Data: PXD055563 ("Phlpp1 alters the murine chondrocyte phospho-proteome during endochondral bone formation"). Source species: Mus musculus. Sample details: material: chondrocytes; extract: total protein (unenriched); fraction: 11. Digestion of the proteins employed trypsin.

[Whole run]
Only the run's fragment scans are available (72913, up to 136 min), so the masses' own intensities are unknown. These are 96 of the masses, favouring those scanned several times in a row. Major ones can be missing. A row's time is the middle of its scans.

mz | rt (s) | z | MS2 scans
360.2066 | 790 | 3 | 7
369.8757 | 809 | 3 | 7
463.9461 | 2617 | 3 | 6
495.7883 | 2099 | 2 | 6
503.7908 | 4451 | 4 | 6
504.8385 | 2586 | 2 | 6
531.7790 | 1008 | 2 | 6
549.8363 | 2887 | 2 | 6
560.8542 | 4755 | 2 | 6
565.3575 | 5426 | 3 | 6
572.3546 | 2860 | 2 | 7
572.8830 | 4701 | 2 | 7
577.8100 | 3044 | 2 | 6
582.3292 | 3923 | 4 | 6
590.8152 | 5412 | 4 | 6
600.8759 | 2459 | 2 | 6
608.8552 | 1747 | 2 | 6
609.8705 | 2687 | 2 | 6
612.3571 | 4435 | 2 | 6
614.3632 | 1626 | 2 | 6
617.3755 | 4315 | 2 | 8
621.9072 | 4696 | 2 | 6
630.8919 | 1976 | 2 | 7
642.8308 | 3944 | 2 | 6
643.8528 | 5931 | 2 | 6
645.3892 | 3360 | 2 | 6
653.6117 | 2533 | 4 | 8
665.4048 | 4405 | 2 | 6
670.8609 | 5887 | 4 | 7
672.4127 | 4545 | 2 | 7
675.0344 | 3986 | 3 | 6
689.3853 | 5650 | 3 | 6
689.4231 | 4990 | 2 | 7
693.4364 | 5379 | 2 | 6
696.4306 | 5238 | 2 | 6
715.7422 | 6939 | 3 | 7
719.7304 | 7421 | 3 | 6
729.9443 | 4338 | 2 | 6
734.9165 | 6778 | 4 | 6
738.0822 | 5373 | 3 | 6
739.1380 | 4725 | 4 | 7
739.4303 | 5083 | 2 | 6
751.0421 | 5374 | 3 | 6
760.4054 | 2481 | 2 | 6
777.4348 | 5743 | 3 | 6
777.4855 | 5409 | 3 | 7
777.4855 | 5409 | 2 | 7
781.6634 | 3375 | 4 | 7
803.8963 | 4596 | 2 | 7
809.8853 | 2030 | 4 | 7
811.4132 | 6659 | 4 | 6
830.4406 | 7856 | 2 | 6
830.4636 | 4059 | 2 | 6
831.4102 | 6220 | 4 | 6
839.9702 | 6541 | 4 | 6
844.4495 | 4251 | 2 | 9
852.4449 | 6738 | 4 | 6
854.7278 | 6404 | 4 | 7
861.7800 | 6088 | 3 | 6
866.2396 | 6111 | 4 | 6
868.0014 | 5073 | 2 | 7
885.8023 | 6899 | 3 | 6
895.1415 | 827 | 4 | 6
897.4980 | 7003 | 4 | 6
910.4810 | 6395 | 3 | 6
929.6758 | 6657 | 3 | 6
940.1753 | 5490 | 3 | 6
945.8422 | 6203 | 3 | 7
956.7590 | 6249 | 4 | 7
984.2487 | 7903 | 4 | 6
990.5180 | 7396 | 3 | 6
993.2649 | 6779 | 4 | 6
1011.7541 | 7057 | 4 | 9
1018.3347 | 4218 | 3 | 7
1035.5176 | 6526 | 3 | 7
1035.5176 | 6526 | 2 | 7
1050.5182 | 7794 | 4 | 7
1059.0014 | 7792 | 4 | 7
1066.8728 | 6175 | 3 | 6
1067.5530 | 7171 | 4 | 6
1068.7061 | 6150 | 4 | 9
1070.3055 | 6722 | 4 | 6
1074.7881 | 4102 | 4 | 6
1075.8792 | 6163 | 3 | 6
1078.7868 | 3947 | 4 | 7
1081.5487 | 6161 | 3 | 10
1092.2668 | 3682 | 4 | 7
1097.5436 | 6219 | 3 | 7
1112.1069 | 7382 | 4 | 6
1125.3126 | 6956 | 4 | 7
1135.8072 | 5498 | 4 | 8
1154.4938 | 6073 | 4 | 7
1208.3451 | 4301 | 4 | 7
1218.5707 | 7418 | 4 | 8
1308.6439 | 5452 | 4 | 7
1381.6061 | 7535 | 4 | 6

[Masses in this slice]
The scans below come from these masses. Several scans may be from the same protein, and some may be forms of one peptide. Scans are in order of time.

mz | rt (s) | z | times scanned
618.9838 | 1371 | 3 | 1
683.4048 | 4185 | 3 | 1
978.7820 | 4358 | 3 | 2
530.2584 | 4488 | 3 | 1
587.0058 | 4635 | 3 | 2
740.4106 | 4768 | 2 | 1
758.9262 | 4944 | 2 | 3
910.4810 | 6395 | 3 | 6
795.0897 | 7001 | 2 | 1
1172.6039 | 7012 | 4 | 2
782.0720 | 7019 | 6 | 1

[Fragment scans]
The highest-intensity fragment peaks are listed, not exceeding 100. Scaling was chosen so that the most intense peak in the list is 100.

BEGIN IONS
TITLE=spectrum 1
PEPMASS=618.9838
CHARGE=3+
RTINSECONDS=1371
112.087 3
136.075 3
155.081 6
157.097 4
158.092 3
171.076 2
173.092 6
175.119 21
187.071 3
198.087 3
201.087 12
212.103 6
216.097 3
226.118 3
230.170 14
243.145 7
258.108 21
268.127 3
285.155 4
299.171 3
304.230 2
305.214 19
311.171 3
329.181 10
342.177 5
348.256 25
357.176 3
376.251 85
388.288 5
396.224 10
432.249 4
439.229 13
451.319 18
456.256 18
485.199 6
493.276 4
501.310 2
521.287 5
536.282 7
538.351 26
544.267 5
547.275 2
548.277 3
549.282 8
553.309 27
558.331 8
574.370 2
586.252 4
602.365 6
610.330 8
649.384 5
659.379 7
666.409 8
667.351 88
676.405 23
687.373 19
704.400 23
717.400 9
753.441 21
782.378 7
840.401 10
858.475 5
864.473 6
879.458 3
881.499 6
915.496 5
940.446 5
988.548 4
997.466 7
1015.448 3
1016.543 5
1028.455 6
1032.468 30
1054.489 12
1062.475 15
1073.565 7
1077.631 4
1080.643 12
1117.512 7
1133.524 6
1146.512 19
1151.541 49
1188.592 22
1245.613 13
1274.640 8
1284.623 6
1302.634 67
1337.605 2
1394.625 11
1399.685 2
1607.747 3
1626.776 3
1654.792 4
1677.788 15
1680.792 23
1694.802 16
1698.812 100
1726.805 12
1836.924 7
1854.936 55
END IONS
Possible sequences:
1) [TMTpro]-RGGEPGGTGDGGPPPSR | very strong
From: Segment polarity protein dishevelled homolog DVL-2 (Dvl2, Q60838)
Labelled peaks: 112.087 imm R-17, 158.092 y1-17, 175.119 y1, 198.087 internal-GGT-18, 212.103 internal-PGG, 216.097 internal-GGT, 305.214 intact tag, 342.177 y3-17, 439.229 y4-17, 456.256 y4, 485.199 internal-PGGTGD, 501.310 b2-17, 536.282 y5-17, 553.309 y5, 558.331 b3-17, 610.330 y6, 667.351 y7, 676.405 a4, 687.373 b4-17, 704.400 b4, 782.378 y8, 858.475 b6, 915.496 b7, 940.446 y10, 988.548 a8, 997.466 y11, 1016.543 b8, 1054.489 y12, 1073.565 b9, 1133.524 y13-18, 1151.541 y13, 1188.592 b10, 1245.613 b11, 1274.640 a12, 1284.623 b12-18, 1302.634 b12, 1337.605 y15, 1394.625 y16, 1399.685 b13, 1854.936 prec

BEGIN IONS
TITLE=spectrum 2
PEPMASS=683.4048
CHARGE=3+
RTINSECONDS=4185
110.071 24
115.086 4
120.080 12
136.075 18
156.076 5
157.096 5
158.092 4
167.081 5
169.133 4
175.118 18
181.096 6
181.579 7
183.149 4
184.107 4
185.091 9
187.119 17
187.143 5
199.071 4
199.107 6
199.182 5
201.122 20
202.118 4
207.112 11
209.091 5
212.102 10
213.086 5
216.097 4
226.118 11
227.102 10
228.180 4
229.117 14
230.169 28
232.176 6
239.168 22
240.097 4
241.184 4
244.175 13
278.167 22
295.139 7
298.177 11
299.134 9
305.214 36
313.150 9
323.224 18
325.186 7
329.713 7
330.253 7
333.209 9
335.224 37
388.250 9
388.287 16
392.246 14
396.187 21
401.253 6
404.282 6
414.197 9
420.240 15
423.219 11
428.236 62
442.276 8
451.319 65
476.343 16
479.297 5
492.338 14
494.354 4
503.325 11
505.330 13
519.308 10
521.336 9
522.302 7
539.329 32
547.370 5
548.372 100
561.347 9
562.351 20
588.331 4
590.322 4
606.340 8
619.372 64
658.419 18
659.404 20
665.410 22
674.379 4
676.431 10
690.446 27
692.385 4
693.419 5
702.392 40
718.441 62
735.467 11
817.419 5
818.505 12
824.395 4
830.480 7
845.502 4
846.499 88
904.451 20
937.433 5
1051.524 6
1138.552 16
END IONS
Possible sequences:
1) [TMTpro]-SLGGVQPSQTIQPK[TMTpro] | very strong
From: Cyclin-dependent kinase 13 (Cdk13, Q69ZA1)
Labelled peaks: 295.139 internal-QPS-18, 305.214 intact tag, 313.150 internal-QPS, 325.186 internal-VQP, 392.246 b1, 414.197 internal-PSQT, 451.319 y1, 505.330 b2, 548.372 y2, 562.351 b3, 619.372 b4, 658.419 y3-18, 659.404 y3-17, 676.431 y3, 690.446 a5, 718.441 b5, 818.505 a6, 846.499 b6

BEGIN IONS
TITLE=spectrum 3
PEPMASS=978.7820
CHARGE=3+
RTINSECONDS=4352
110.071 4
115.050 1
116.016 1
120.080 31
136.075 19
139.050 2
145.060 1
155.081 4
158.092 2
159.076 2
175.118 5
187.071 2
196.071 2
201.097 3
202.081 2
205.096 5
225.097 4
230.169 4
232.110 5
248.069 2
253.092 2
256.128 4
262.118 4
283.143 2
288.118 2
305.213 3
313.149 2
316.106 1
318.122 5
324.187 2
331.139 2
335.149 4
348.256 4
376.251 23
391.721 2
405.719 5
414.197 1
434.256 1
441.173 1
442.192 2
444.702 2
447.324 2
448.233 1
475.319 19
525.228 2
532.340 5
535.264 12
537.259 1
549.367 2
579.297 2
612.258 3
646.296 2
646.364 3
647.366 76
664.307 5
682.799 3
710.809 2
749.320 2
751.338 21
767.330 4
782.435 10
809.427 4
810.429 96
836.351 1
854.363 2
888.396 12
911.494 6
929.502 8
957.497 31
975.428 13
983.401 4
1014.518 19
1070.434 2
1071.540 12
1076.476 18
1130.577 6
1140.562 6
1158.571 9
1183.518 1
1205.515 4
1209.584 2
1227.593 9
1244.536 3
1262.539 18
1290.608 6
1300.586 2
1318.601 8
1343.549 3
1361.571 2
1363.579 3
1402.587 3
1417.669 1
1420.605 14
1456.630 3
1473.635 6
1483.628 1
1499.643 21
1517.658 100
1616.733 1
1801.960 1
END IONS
Possible sequences:
1) [TMTpro]-AVGDYFGGSC[Carbamidomethyl]VPGTGETSHSESLC[Carbamidomethyl]R | very strong
From: Melanotransferrin (Meltf, Q9R0R1)
Labelled peaks: 110.071 imm H, 115.050 internal-GG, 120.080 imm F, 136.075 imm Y, 145.060 internal-GS, 155.081 internal-PG, 158.092 y1-17, 159.076 internal-GT, 175.118 y1, 187.071 internal-GE, 202.081 internal-GGS, 205.096 internal-FG, 225.097 internal-SH, 248.069 internal-SC[Carbamidomethyl], 256.128 internal-PGT, 262.118 internal-FGG, 288.118 internal-TGE, 305.213 intact tag, 313.149 internal-PGTG, 318.122 y2-17, 335.149 y2, 348.256 a1, 376.251 b1, 441.173 internal-SHSE, 442.192 internal-PGTGE, 444.702 y7(2+), 447.324 a2, 448.233 y3, 475.319 b2, 532.340 b3, 535.264 y4, 646.296 y5-18, 647.366 b4, 664.307 y5, 710.809 y13(2+), 751.338 y6, 782.435 a5, 810.429 b5, 888.396 y7, 929.502 a6, 957.497 b6, 975.428 y8, 1014.518 b7, 1071.540 b8, 1076.476 y9, 1130.577 a9, 1140.562 b9-18, 1158.571 b9, 1205.515 y10, 1244.536 y11-18, 1262.539 y11, 1290.608 a10, 1300.586 b23(2+), 1318.601 b10, 1363.579 y12, 1402.587 y13-18, 1417.669 b11, 1420.605 y13, 1499.643 y14-18, 1517.658 y14, 1616.733 y15

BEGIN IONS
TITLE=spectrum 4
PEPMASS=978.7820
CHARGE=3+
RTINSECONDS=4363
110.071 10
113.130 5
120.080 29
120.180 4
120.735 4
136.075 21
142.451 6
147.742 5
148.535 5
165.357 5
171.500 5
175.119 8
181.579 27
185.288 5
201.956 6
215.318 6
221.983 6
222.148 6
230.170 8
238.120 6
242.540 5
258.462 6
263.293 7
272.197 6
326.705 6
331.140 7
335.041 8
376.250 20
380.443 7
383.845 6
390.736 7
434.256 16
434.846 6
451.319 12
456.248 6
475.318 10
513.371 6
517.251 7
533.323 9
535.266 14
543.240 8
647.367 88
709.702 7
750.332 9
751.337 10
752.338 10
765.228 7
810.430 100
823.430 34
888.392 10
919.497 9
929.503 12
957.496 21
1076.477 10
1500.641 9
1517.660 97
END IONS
The same precursor as scan 3 and at about the same time. The peaks in common include that scan's b5, b6, y1, y4, y6, y7, y9 and y14.
Possible sequences:
1) [TMTpro]-AVGDYFGGSC[Carbamidomethyl]VPGTGETSHSESLC[Carbamidomethyl]R | strong
From: Melanotransferrin (Meltf, Q9R0R1)
Labelled peaks: 110.071 imm H, 120.080 imm F, 136.075 imm Y, 175.119 y1, 376.250 b1, 475.318 b2, 517.251 y4-18, 535.266 y4, 543.240 internal-PGTGET, 647.367 b4, 750.332 y14-18(2+), 751.337 y6, 810.430 b5, 888.392 y7, 929.503 a6, 957.496 b6, 1076.477 y9, 1500.641 y14-17, 1517.660 y14

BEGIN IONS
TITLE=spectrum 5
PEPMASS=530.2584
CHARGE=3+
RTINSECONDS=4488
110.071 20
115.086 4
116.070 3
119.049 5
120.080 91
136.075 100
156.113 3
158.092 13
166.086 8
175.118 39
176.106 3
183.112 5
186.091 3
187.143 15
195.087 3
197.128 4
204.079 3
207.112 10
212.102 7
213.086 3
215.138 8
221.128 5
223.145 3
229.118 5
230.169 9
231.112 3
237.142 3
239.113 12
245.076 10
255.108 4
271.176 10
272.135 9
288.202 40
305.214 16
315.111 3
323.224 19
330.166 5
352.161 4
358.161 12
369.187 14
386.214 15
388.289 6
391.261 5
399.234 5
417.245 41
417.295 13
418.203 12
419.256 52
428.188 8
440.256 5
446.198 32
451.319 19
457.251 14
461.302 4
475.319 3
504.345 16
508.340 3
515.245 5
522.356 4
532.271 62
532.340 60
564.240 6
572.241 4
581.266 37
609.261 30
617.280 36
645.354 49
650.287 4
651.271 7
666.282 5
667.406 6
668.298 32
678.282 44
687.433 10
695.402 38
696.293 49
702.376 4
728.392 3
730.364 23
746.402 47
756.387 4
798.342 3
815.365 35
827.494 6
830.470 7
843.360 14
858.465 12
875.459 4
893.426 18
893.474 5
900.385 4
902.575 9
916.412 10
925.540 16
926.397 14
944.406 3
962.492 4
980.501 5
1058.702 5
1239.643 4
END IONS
Possible sequences:
1) RDSSYSFTLDELR | very strong
From: Melanotransferrin (Meltf, Q9R0R1)
Labelled peaks: 120.080 imm F, 136.075 imm Y, 158.092 y1-17, 175.118 y1, 187.143 internal-TL-28, 197.128 internal-TL-18, 215.138 internal-TL, 229.118 internal-LD, 245.076 internal-DE, 255.108 b2-17, 271.176 y2-17, 272.135 b2, 288.202 y2, 330.166 internal-TLD, 358.161 internal-LDE, 399.234 y3-18, 417.245 y3, 418.203 a4, 428.188 b4-18, 446.198 b4, 515.245 y4-17, 532.271 y4, 581.266 a5, 609.261 b5, 645.354 y5, 668.298 a6, 678.282 b6-18, 696.293 b6, 728.392 y6-18, 746.402 y6, 815.365 a7, 843.360 b7, 875.459 y7-18, 893.474 y7, 916.412 a8, 926.397 b8-18, 944.406 b8, 962.492 y8-18, 980.501 y8

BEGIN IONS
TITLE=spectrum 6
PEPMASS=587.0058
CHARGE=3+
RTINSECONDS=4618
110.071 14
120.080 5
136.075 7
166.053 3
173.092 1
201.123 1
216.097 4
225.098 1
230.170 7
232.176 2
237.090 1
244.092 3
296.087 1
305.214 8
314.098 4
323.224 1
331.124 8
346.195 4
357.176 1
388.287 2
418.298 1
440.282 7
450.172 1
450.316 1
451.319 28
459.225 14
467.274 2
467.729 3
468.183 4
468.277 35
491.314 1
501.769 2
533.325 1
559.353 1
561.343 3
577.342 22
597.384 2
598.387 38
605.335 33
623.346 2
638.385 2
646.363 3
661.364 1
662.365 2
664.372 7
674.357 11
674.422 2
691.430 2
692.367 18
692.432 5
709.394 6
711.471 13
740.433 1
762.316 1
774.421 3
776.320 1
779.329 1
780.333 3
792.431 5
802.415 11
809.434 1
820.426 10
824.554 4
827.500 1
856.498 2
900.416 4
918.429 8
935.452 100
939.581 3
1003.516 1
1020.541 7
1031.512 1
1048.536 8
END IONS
Possible sequences:
1) [TMTpro]-YHSQDLLFK[TMTpro] | very strong
From: Melanotransferrin (Meltf, Q9R0R1)
Labelled peaks: 110.071 imm H, 120.080 imm F, 136.075 imm Y, 216.097 internal-SQ, 225.098 internal-HS, 244.092 internal-QD, 305.214 intact tag, 331.124 internal-SQD, 357.176 internal-QDL, 440.282 a1, 451.319 y1, 459.225 b5-18(2+), 468.183 internal-HSQD, 468.277 b1, 577.342 a2, 598.387 y2, 605.335 b2, 646.363 y8(2+), 664.372 a3, 674.357 b3-18, 692.367 b3, 711.471 y3, 792.431 a4, 802.415 b4-18, 820.426 b4, 824.554 y4, 918.429 b5-17, 935.452 b5, 939.581 y5, 1020.541 a6, 1031.512 b6-17, 1048.536 b6

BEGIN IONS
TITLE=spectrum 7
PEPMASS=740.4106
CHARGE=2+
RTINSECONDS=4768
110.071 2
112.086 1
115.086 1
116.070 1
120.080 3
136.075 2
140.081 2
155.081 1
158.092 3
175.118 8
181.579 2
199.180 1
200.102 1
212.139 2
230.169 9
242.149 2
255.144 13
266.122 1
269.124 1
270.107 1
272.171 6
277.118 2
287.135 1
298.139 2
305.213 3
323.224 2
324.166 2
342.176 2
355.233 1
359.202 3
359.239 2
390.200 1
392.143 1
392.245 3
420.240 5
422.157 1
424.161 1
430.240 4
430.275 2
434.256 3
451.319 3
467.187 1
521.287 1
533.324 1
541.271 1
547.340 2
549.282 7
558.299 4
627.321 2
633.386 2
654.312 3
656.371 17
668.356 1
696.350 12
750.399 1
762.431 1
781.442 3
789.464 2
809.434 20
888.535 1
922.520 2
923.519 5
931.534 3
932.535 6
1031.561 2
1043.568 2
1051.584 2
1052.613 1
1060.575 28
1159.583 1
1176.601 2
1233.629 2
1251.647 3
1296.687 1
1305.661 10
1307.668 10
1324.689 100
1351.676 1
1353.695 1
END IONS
Possible sequences:
1) [TMTpro]-DEFLIQASPR | very strong
From: Ras-related protein Rab-7a (Rab7a, P51150)
Labelled peaks: 112.086 imm R-17, 120.080 imm F, 158.092 y1-17, 175.118 y1, 255.144 y2-17, 269.124 internal-QAS-18, 272.171 y2, 287.135 internal-QAS, 305.213 intact tag, 342.176 y3-17, 355.233 internal-LIQ, 359.202 y3, 390.200 internal-EFL, 392.245 a1, 420.240 b1, 430.240 y4, 521.287 a2, 541.271 y5-17, 549.282 b2, 558.299 y5, 668.356 a3, 696.350 b3, 781.442 a4, 809.434 b4, 922.520 b5, 931.534 y8, 1060.575 y9
Likely interfering peptide: [TMTpro]-EIIEVQK[TMTpro]DPEALAR/3 at m/z 740.43, with 359.239 y3, 430.275 y4, 547.340 b2, 656.371 y6, 789.464 b4, 888.535 b5

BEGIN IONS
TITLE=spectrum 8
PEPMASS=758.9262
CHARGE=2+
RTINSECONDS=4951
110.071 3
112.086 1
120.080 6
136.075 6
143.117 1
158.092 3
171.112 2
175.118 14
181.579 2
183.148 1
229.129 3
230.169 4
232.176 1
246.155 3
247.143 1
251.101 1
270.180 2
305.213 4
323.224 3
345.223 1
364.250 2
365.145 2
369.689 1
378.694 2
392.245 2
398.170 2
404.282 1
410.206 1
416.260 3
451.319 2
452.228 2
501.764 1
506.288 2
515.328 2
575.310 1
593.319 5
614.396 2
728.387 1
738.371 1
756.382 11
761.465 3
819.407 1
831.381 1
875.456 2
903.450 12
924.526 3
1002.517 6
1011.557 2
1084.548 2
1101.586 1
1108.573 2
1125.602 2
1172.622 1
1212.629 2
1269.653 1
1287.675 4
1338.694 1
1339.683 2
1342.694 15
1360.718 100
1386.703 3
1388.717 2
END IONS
Possible sequences:
1) [TMTpro]-SNSYFVVAVAR | very strong
From: Melanotransferrin (Meltf, Q9R0R1)
Labelled peaks: 112.086 imm R-17, 120.080 imm F, 136.075 imm Y, 158.092 y1-17, 175.118 y1, 229.129 y2-17, 246.155 y2, 270.180 internal-VVA, 305.213 intact tag, 345.223 y3, 364.250 a1, 365.145 internal-NSY, 392.245 b1, 398.170 internal-SYF, 410.206 internal-YFV, 416.260 y4, 506.288 b2, 515.328 y5, 575.310 b3-18, 593.319 b3, 614.396 y6, 728.387 a4, 738.371 b4-18, 756.382 b4, 761.465 y7, 875.456 a5, 903.450 b5, 924.526 y8, 1002.517 b6, 1011.557 y9, 1101.586 b7, 1108.573 y10-17, 1125.602 y10, 1172.622 b8

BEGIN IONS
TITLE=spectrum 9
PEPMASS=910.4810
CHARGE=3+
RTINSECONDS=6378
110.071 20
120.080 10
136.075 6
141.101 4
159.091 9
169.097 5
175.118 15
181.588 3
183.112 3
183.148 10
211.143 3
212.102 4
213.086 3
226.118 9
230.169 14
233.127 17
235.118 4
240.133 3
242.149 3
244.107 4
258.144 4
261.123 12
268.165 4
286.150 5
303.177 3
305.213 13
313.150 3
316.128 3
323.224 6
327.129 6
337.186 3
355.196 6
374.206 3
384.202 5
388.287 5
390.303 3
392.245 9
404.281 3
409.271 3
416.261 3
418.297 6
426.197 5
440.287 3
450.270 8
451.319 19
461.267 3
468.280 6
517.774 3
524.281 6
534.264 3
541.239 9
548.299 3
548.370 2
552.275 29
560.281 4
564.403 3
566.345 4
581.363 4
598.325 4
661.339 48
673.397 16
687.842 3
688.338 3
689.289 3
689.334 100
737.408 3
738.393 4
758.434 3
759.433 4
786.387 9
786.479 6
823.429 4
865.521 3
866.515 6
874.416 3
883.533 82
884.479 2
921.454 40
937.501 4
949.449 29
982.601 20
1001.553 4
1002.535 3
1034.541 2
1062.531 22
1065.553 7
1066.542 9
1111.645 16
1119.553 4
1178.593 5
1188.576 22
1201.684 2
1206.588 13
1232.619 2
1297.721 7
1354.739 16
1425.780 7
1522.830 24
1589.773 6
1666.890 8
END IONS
Possible sequences:
1) [TMTpro]-SC[Carbamidomethyl]HPYLGSPAGWEVPIGSLIQR selected as M+1 | very strong
From: Melanotransferrin (Meltf, Q9R0R1)
Labelled peaks: 110.071 imm H, 136.075 imm Y, 141.101 internal-PA-28, 159.091 imm W, 169.097 internal-PA, 175.118 y1, 183.148 internal-PI-28, 211.143 internal-PI, 226.118 internal-PAG, 233.127 internal-PY-28, 235.118 internal-HP, 240.133 internal-LGS-18, 242.149 internal-IQ, 244.107 internal-GW, 258.144 internal-LGS, 261.123 internal-PY, 268.165 internal-PIG, 286.150 y2-17, 303.177 y2, 305.213 intact tag, 313.150 internal-GSPA, 316.128 internal-WE, 355.196 internal-LGSP, 374.206 internal-PYL, 392.245 b1, 416.261 y3, 468.280 internal-PIGSL, 524.281 a2, 534.264 b2-18, 541.239 internal-PAGWE, 552.275 b2, 560.281 b7(2+), 581.363 internal-PIGSLI, 661.339 a3, 673.397 y6, 687.842 b10(2+), 688.338 b10(2+) M+1, 689.334 b3, 786.387 b4, 786.479 y7, 865.521 y8-18, 866.515 y8-17, 883.533 y8, 921.454 a5, 949.449 b5, 982.601 y9, 1034.541 a6, 1062.531 b6, 1111.645 y10, 1119.553 b7, 1178.593 a8, 1188.576 b8-18, 1206.588 b8, 1297.721 y11, 1354.739 y12, 1425.780 y13, 1522.830 y14, 1666.890 y16

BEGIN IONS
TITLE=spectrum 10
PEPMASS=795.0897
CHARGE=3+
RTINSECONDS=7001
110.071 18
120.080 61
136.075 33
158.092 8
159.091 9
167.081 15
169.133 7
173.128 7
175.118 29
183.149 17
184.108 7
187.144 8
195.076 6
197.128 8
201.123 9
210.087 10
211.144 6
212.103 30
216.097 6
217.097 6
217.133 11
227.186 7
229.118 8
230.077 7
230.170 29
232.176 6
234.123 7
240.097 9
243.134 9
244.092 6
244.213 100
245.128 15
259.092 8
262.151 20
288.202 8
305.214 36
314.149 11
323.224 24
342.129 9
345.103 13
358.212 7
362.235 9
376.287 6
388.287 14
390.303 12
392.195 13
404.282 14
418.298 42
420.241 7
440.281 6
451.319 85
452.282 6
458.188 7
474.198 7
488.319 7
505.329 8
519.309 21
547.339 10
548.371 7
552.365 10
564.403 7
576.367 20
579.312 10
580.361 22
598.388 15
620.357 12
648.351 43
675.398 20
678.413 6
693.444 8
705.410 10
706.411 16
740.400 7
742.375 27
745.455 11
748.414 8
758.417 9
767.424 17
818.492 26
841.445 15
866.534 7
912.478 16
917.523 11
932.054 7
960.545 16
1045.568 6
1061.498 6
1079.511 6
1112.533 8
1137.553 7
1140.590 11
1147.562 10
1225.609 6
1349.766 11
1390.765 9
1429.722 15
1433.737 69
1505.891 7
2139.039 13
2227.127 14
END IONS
Possible sequences:
1) [TMTpro]-IEQLEQLLEENHDIISR | strong
From: Alpha-mannosidase 2x (Man2a2, Q8BRK9)
Labelled peaks: 110.071 imm H, 158.092 y1-17, 175.118 y1, 262.151 y2, 305.214 intact tag, 358.212 y3-17, 390.303 a1, 418.298 b1, 488.319 y4, 547.339 b2, 675.398 b3, 740.400 y6, 917.523 b5, 1112.533 y9, 1225.609 y10

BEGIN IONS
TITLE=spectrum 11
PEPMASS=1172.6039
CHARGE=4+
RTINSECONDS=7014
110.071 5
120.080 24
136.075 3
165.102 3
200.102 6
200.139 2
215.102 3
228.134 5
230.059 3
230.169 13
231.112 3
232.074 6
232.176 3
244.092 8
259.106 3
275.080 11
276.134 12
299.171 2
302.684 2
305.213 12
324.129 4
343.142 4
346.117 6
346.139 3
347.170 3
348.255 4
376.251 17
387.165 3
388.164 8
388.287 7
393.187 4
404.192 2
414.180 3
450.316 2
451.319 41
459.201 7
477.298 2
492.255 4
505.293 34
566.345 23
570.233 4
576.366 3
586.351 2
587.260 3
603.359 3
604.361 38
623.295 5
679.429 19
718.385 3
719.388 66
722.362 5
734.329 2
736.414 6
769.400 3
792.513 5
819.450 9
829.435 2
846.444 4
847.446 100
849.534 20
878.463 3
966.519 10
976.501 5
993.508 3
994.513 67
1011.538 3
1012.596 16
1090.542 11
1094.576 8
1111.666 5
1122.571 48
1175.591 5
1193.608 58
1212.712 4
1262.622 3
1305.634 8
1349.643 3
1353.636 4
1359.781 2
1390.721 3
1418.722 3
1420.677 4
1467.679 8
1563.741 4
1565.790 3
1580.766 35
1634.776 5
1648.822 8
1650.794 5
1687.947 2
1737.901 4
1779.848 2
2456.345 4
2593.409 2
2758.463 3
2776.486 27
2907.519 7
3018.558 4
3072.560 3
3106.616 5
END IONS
Possible sequences:
1) [TMTpro]-AEVDQFQAC[Carbamidomethyl]NLAQMPSHAVMVRPDTNIFTVYGLLDK[TMTpro] | very strong
From: Melanotransferrin (Meltf, Q9R0R1)
Labelled peaks: 110.071 imm H, 120.080 imm F, 136.075 imm Y, 200.102 internal-QA, 200.139 internal-NL-28, 215.102 internal-VD, 228.134 internal-NL, 232.074 internal-AC[Carbamidomethyl], 244.092 internal-DQ, 275.080 internal-C[Carbamidomethyl]N, 276.134 internal-QF, 299.171 internal-NLA, 305.213 intact tag, 346.117 internal-AC[Carbamidomethyl]N, 347.170 internal-FQA, 348.255 a1, 376.251 b1, 388.164 internal-C[Carbamidomethyl]NL, 393.187 internal-PSHA, 404.192 internal-QFQ, 451.319 y1, 459.201 internal-AC[Carbamidomethyl]NL, 477.298 a2, 492.255 internal-PSHAV, 505.293 b2, 566.345 y2, 576.366 a3, 586.351 b3-18, 604.361 b3, 623.295 internal-PSHAVM, 679.429 y3, 719.388 b4, 792.513 y4, 819.450 y19(3+), 829.435 b5-18, 847.446 b5, 849.534 y5, 966.519 a6, 976.501 b6-18, 994.513 b6, 1012.596 y6, 1094.576 a7, 1111.666 y7, 1122.571 b7, 1175.591 b8-18, 1193.608 b8, 1212.712 y8, 1353.636 b9, 1359.781 y9, 1467.679 b10, 1563.741 b11-17, 1580.766 b11, 1634.776 b12-17, 1687.947 y12, 1779.848 b13, 2456.345 y19, 2593.409 y20, 3018.558 y24-18

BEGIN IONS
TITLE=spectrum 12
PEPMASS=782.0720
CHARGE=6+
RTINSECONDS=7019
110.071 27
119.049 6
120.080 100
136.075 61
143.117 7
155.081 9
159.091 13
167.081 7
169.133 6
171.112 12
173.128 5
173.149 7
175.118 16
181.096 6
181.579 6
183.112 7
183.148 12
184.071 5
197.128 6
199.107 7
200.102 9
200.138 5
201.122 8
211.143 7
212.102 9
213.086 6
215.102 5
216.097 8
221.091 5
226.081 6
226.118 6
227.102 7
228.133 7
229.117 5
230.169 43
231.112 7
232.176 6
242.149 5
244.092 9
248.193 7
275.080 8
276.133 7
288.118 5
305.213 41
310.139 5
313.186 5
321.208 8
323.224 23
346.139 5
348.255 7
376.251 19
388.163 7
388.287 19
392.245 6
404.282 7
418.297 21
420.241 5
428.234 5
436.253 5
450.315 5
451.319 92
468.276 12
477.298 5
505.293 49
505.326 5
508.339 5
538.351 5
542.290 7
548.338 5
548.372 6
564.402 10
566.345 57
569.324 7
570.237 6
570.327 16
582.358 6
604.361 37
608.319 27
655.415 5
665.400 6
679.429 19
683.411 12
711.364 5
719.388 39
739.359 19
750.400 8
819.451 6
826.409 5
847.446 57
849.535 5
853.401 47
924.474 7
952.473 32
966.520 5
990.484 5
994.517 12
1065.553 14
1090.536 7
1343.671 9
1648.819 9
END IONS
Same neutral mass as scan 11, in a different charge state and at about the same time. Shared peaks include scan 11's b4, b5, b6, y1, y2, y3, y5 and y19(3+).
Possible sequences:
1) [TMTpro]-AEVDQFQAC[Carbamidomethyl]NLAQMPSHAVMVRPDTNIFTVYGLLDK[TMTpro] | strong
From: Melanotransferrin (Meltf, Q9R0R1)
Labelled peaks: 110.071 imm H, 120.080 imm F, 136.075 imm Y, 143.117 internal-AV-28, 171.112 internal-AV, 173.128 internal-TV-28, 183.112 internal-TV-18, 200.102 internal-QA, 200.138 internal-NL-28, 201.122 internal-TV, 213.086 internal-PD, 215.102 internal-VD, 216.097 internal-TN, 221.091 internal-YG, 228.133 internal-NL, 229.117 internal-EV, 244.092 internal-DQ, 275.080 internal-C[Carbamidomethyl]N, 276.133 internal-QF, 305.213 intact tag, 313.186 internal-LAQ, 348.255 a1, 376.251 b1, 388.163 internal-C[Carbamidomethyl]NL, 451.319 y1, 477.298 a2, 505.293 b2, 548.338 y2-18, 566.345 y2, 604.361 b3, 679.429 y3, 719.388 b4, 819.451 y19(3+), 847.446 b5, 849.535 y5, 966.520 a6, 994.517 b6

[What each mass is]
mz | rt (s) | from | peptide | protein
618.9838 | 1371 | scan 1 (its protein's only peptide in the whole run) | [TMTpro]-RGGEPGGTGDGGPPPSR | Dvl2 (rests on one peptide)
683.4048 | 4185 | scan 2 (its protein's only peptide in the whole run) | [TMTpro]-SLGGVQPSQTIQPK[TMTpro] | Cdk13 (rests on one peptide)
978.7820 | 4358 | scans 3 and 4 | [TMTpro]-AVGDYFGGSC[Carbamidomethyl]VPGTGETSHSESLC[Carbamidomethyl]R | Meltf
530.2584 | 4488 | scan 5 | RDSSYSFTLDELR | Meltf
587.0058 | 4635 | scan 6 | [TMTpro]-YHSQDLLFK[TMTpro] | Meltf
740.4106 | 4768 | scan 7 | [TMTpro]-DEFLIQASPR | Rab7a
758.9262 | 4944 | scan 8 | [TMTpro]-SNSYFVVAVAR | Meltf
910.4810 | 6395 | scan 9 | [TMTpro]-SC[Carbamidomethyl]HPYLGSPAGWEVPIGSLIQR selected as M+1 | Meltf
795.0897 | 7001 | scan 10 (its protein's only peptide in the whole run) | [TMTpro]-IEQLEQLLEENHDIISR | Man2a2 (rests on one peptide)
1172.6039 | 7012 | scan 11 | [TMTpro]-AEVDQFQAC[Carbamidomethyl]NLAQMPSHAVMVRPDTNIFTVYGLLDK[TMTpro] | Meltf
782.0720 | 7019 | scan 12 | [TMTpro]-AEVDQFQAC[Carbamidomethyl]NLAQMPSHAVMVRPDTNIFTVYGLLDK[TMTpro] | Meltf

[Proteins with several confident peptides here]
- Scans 3, 4, 5, 6, 8, 9, 11 and 12: 6 peptides of Melanotransferrin (Meltf, Q9R0R1). These scans cover residues 163-187, 448-471, 475-496, 609-644 and 666-674 of its 738 residues.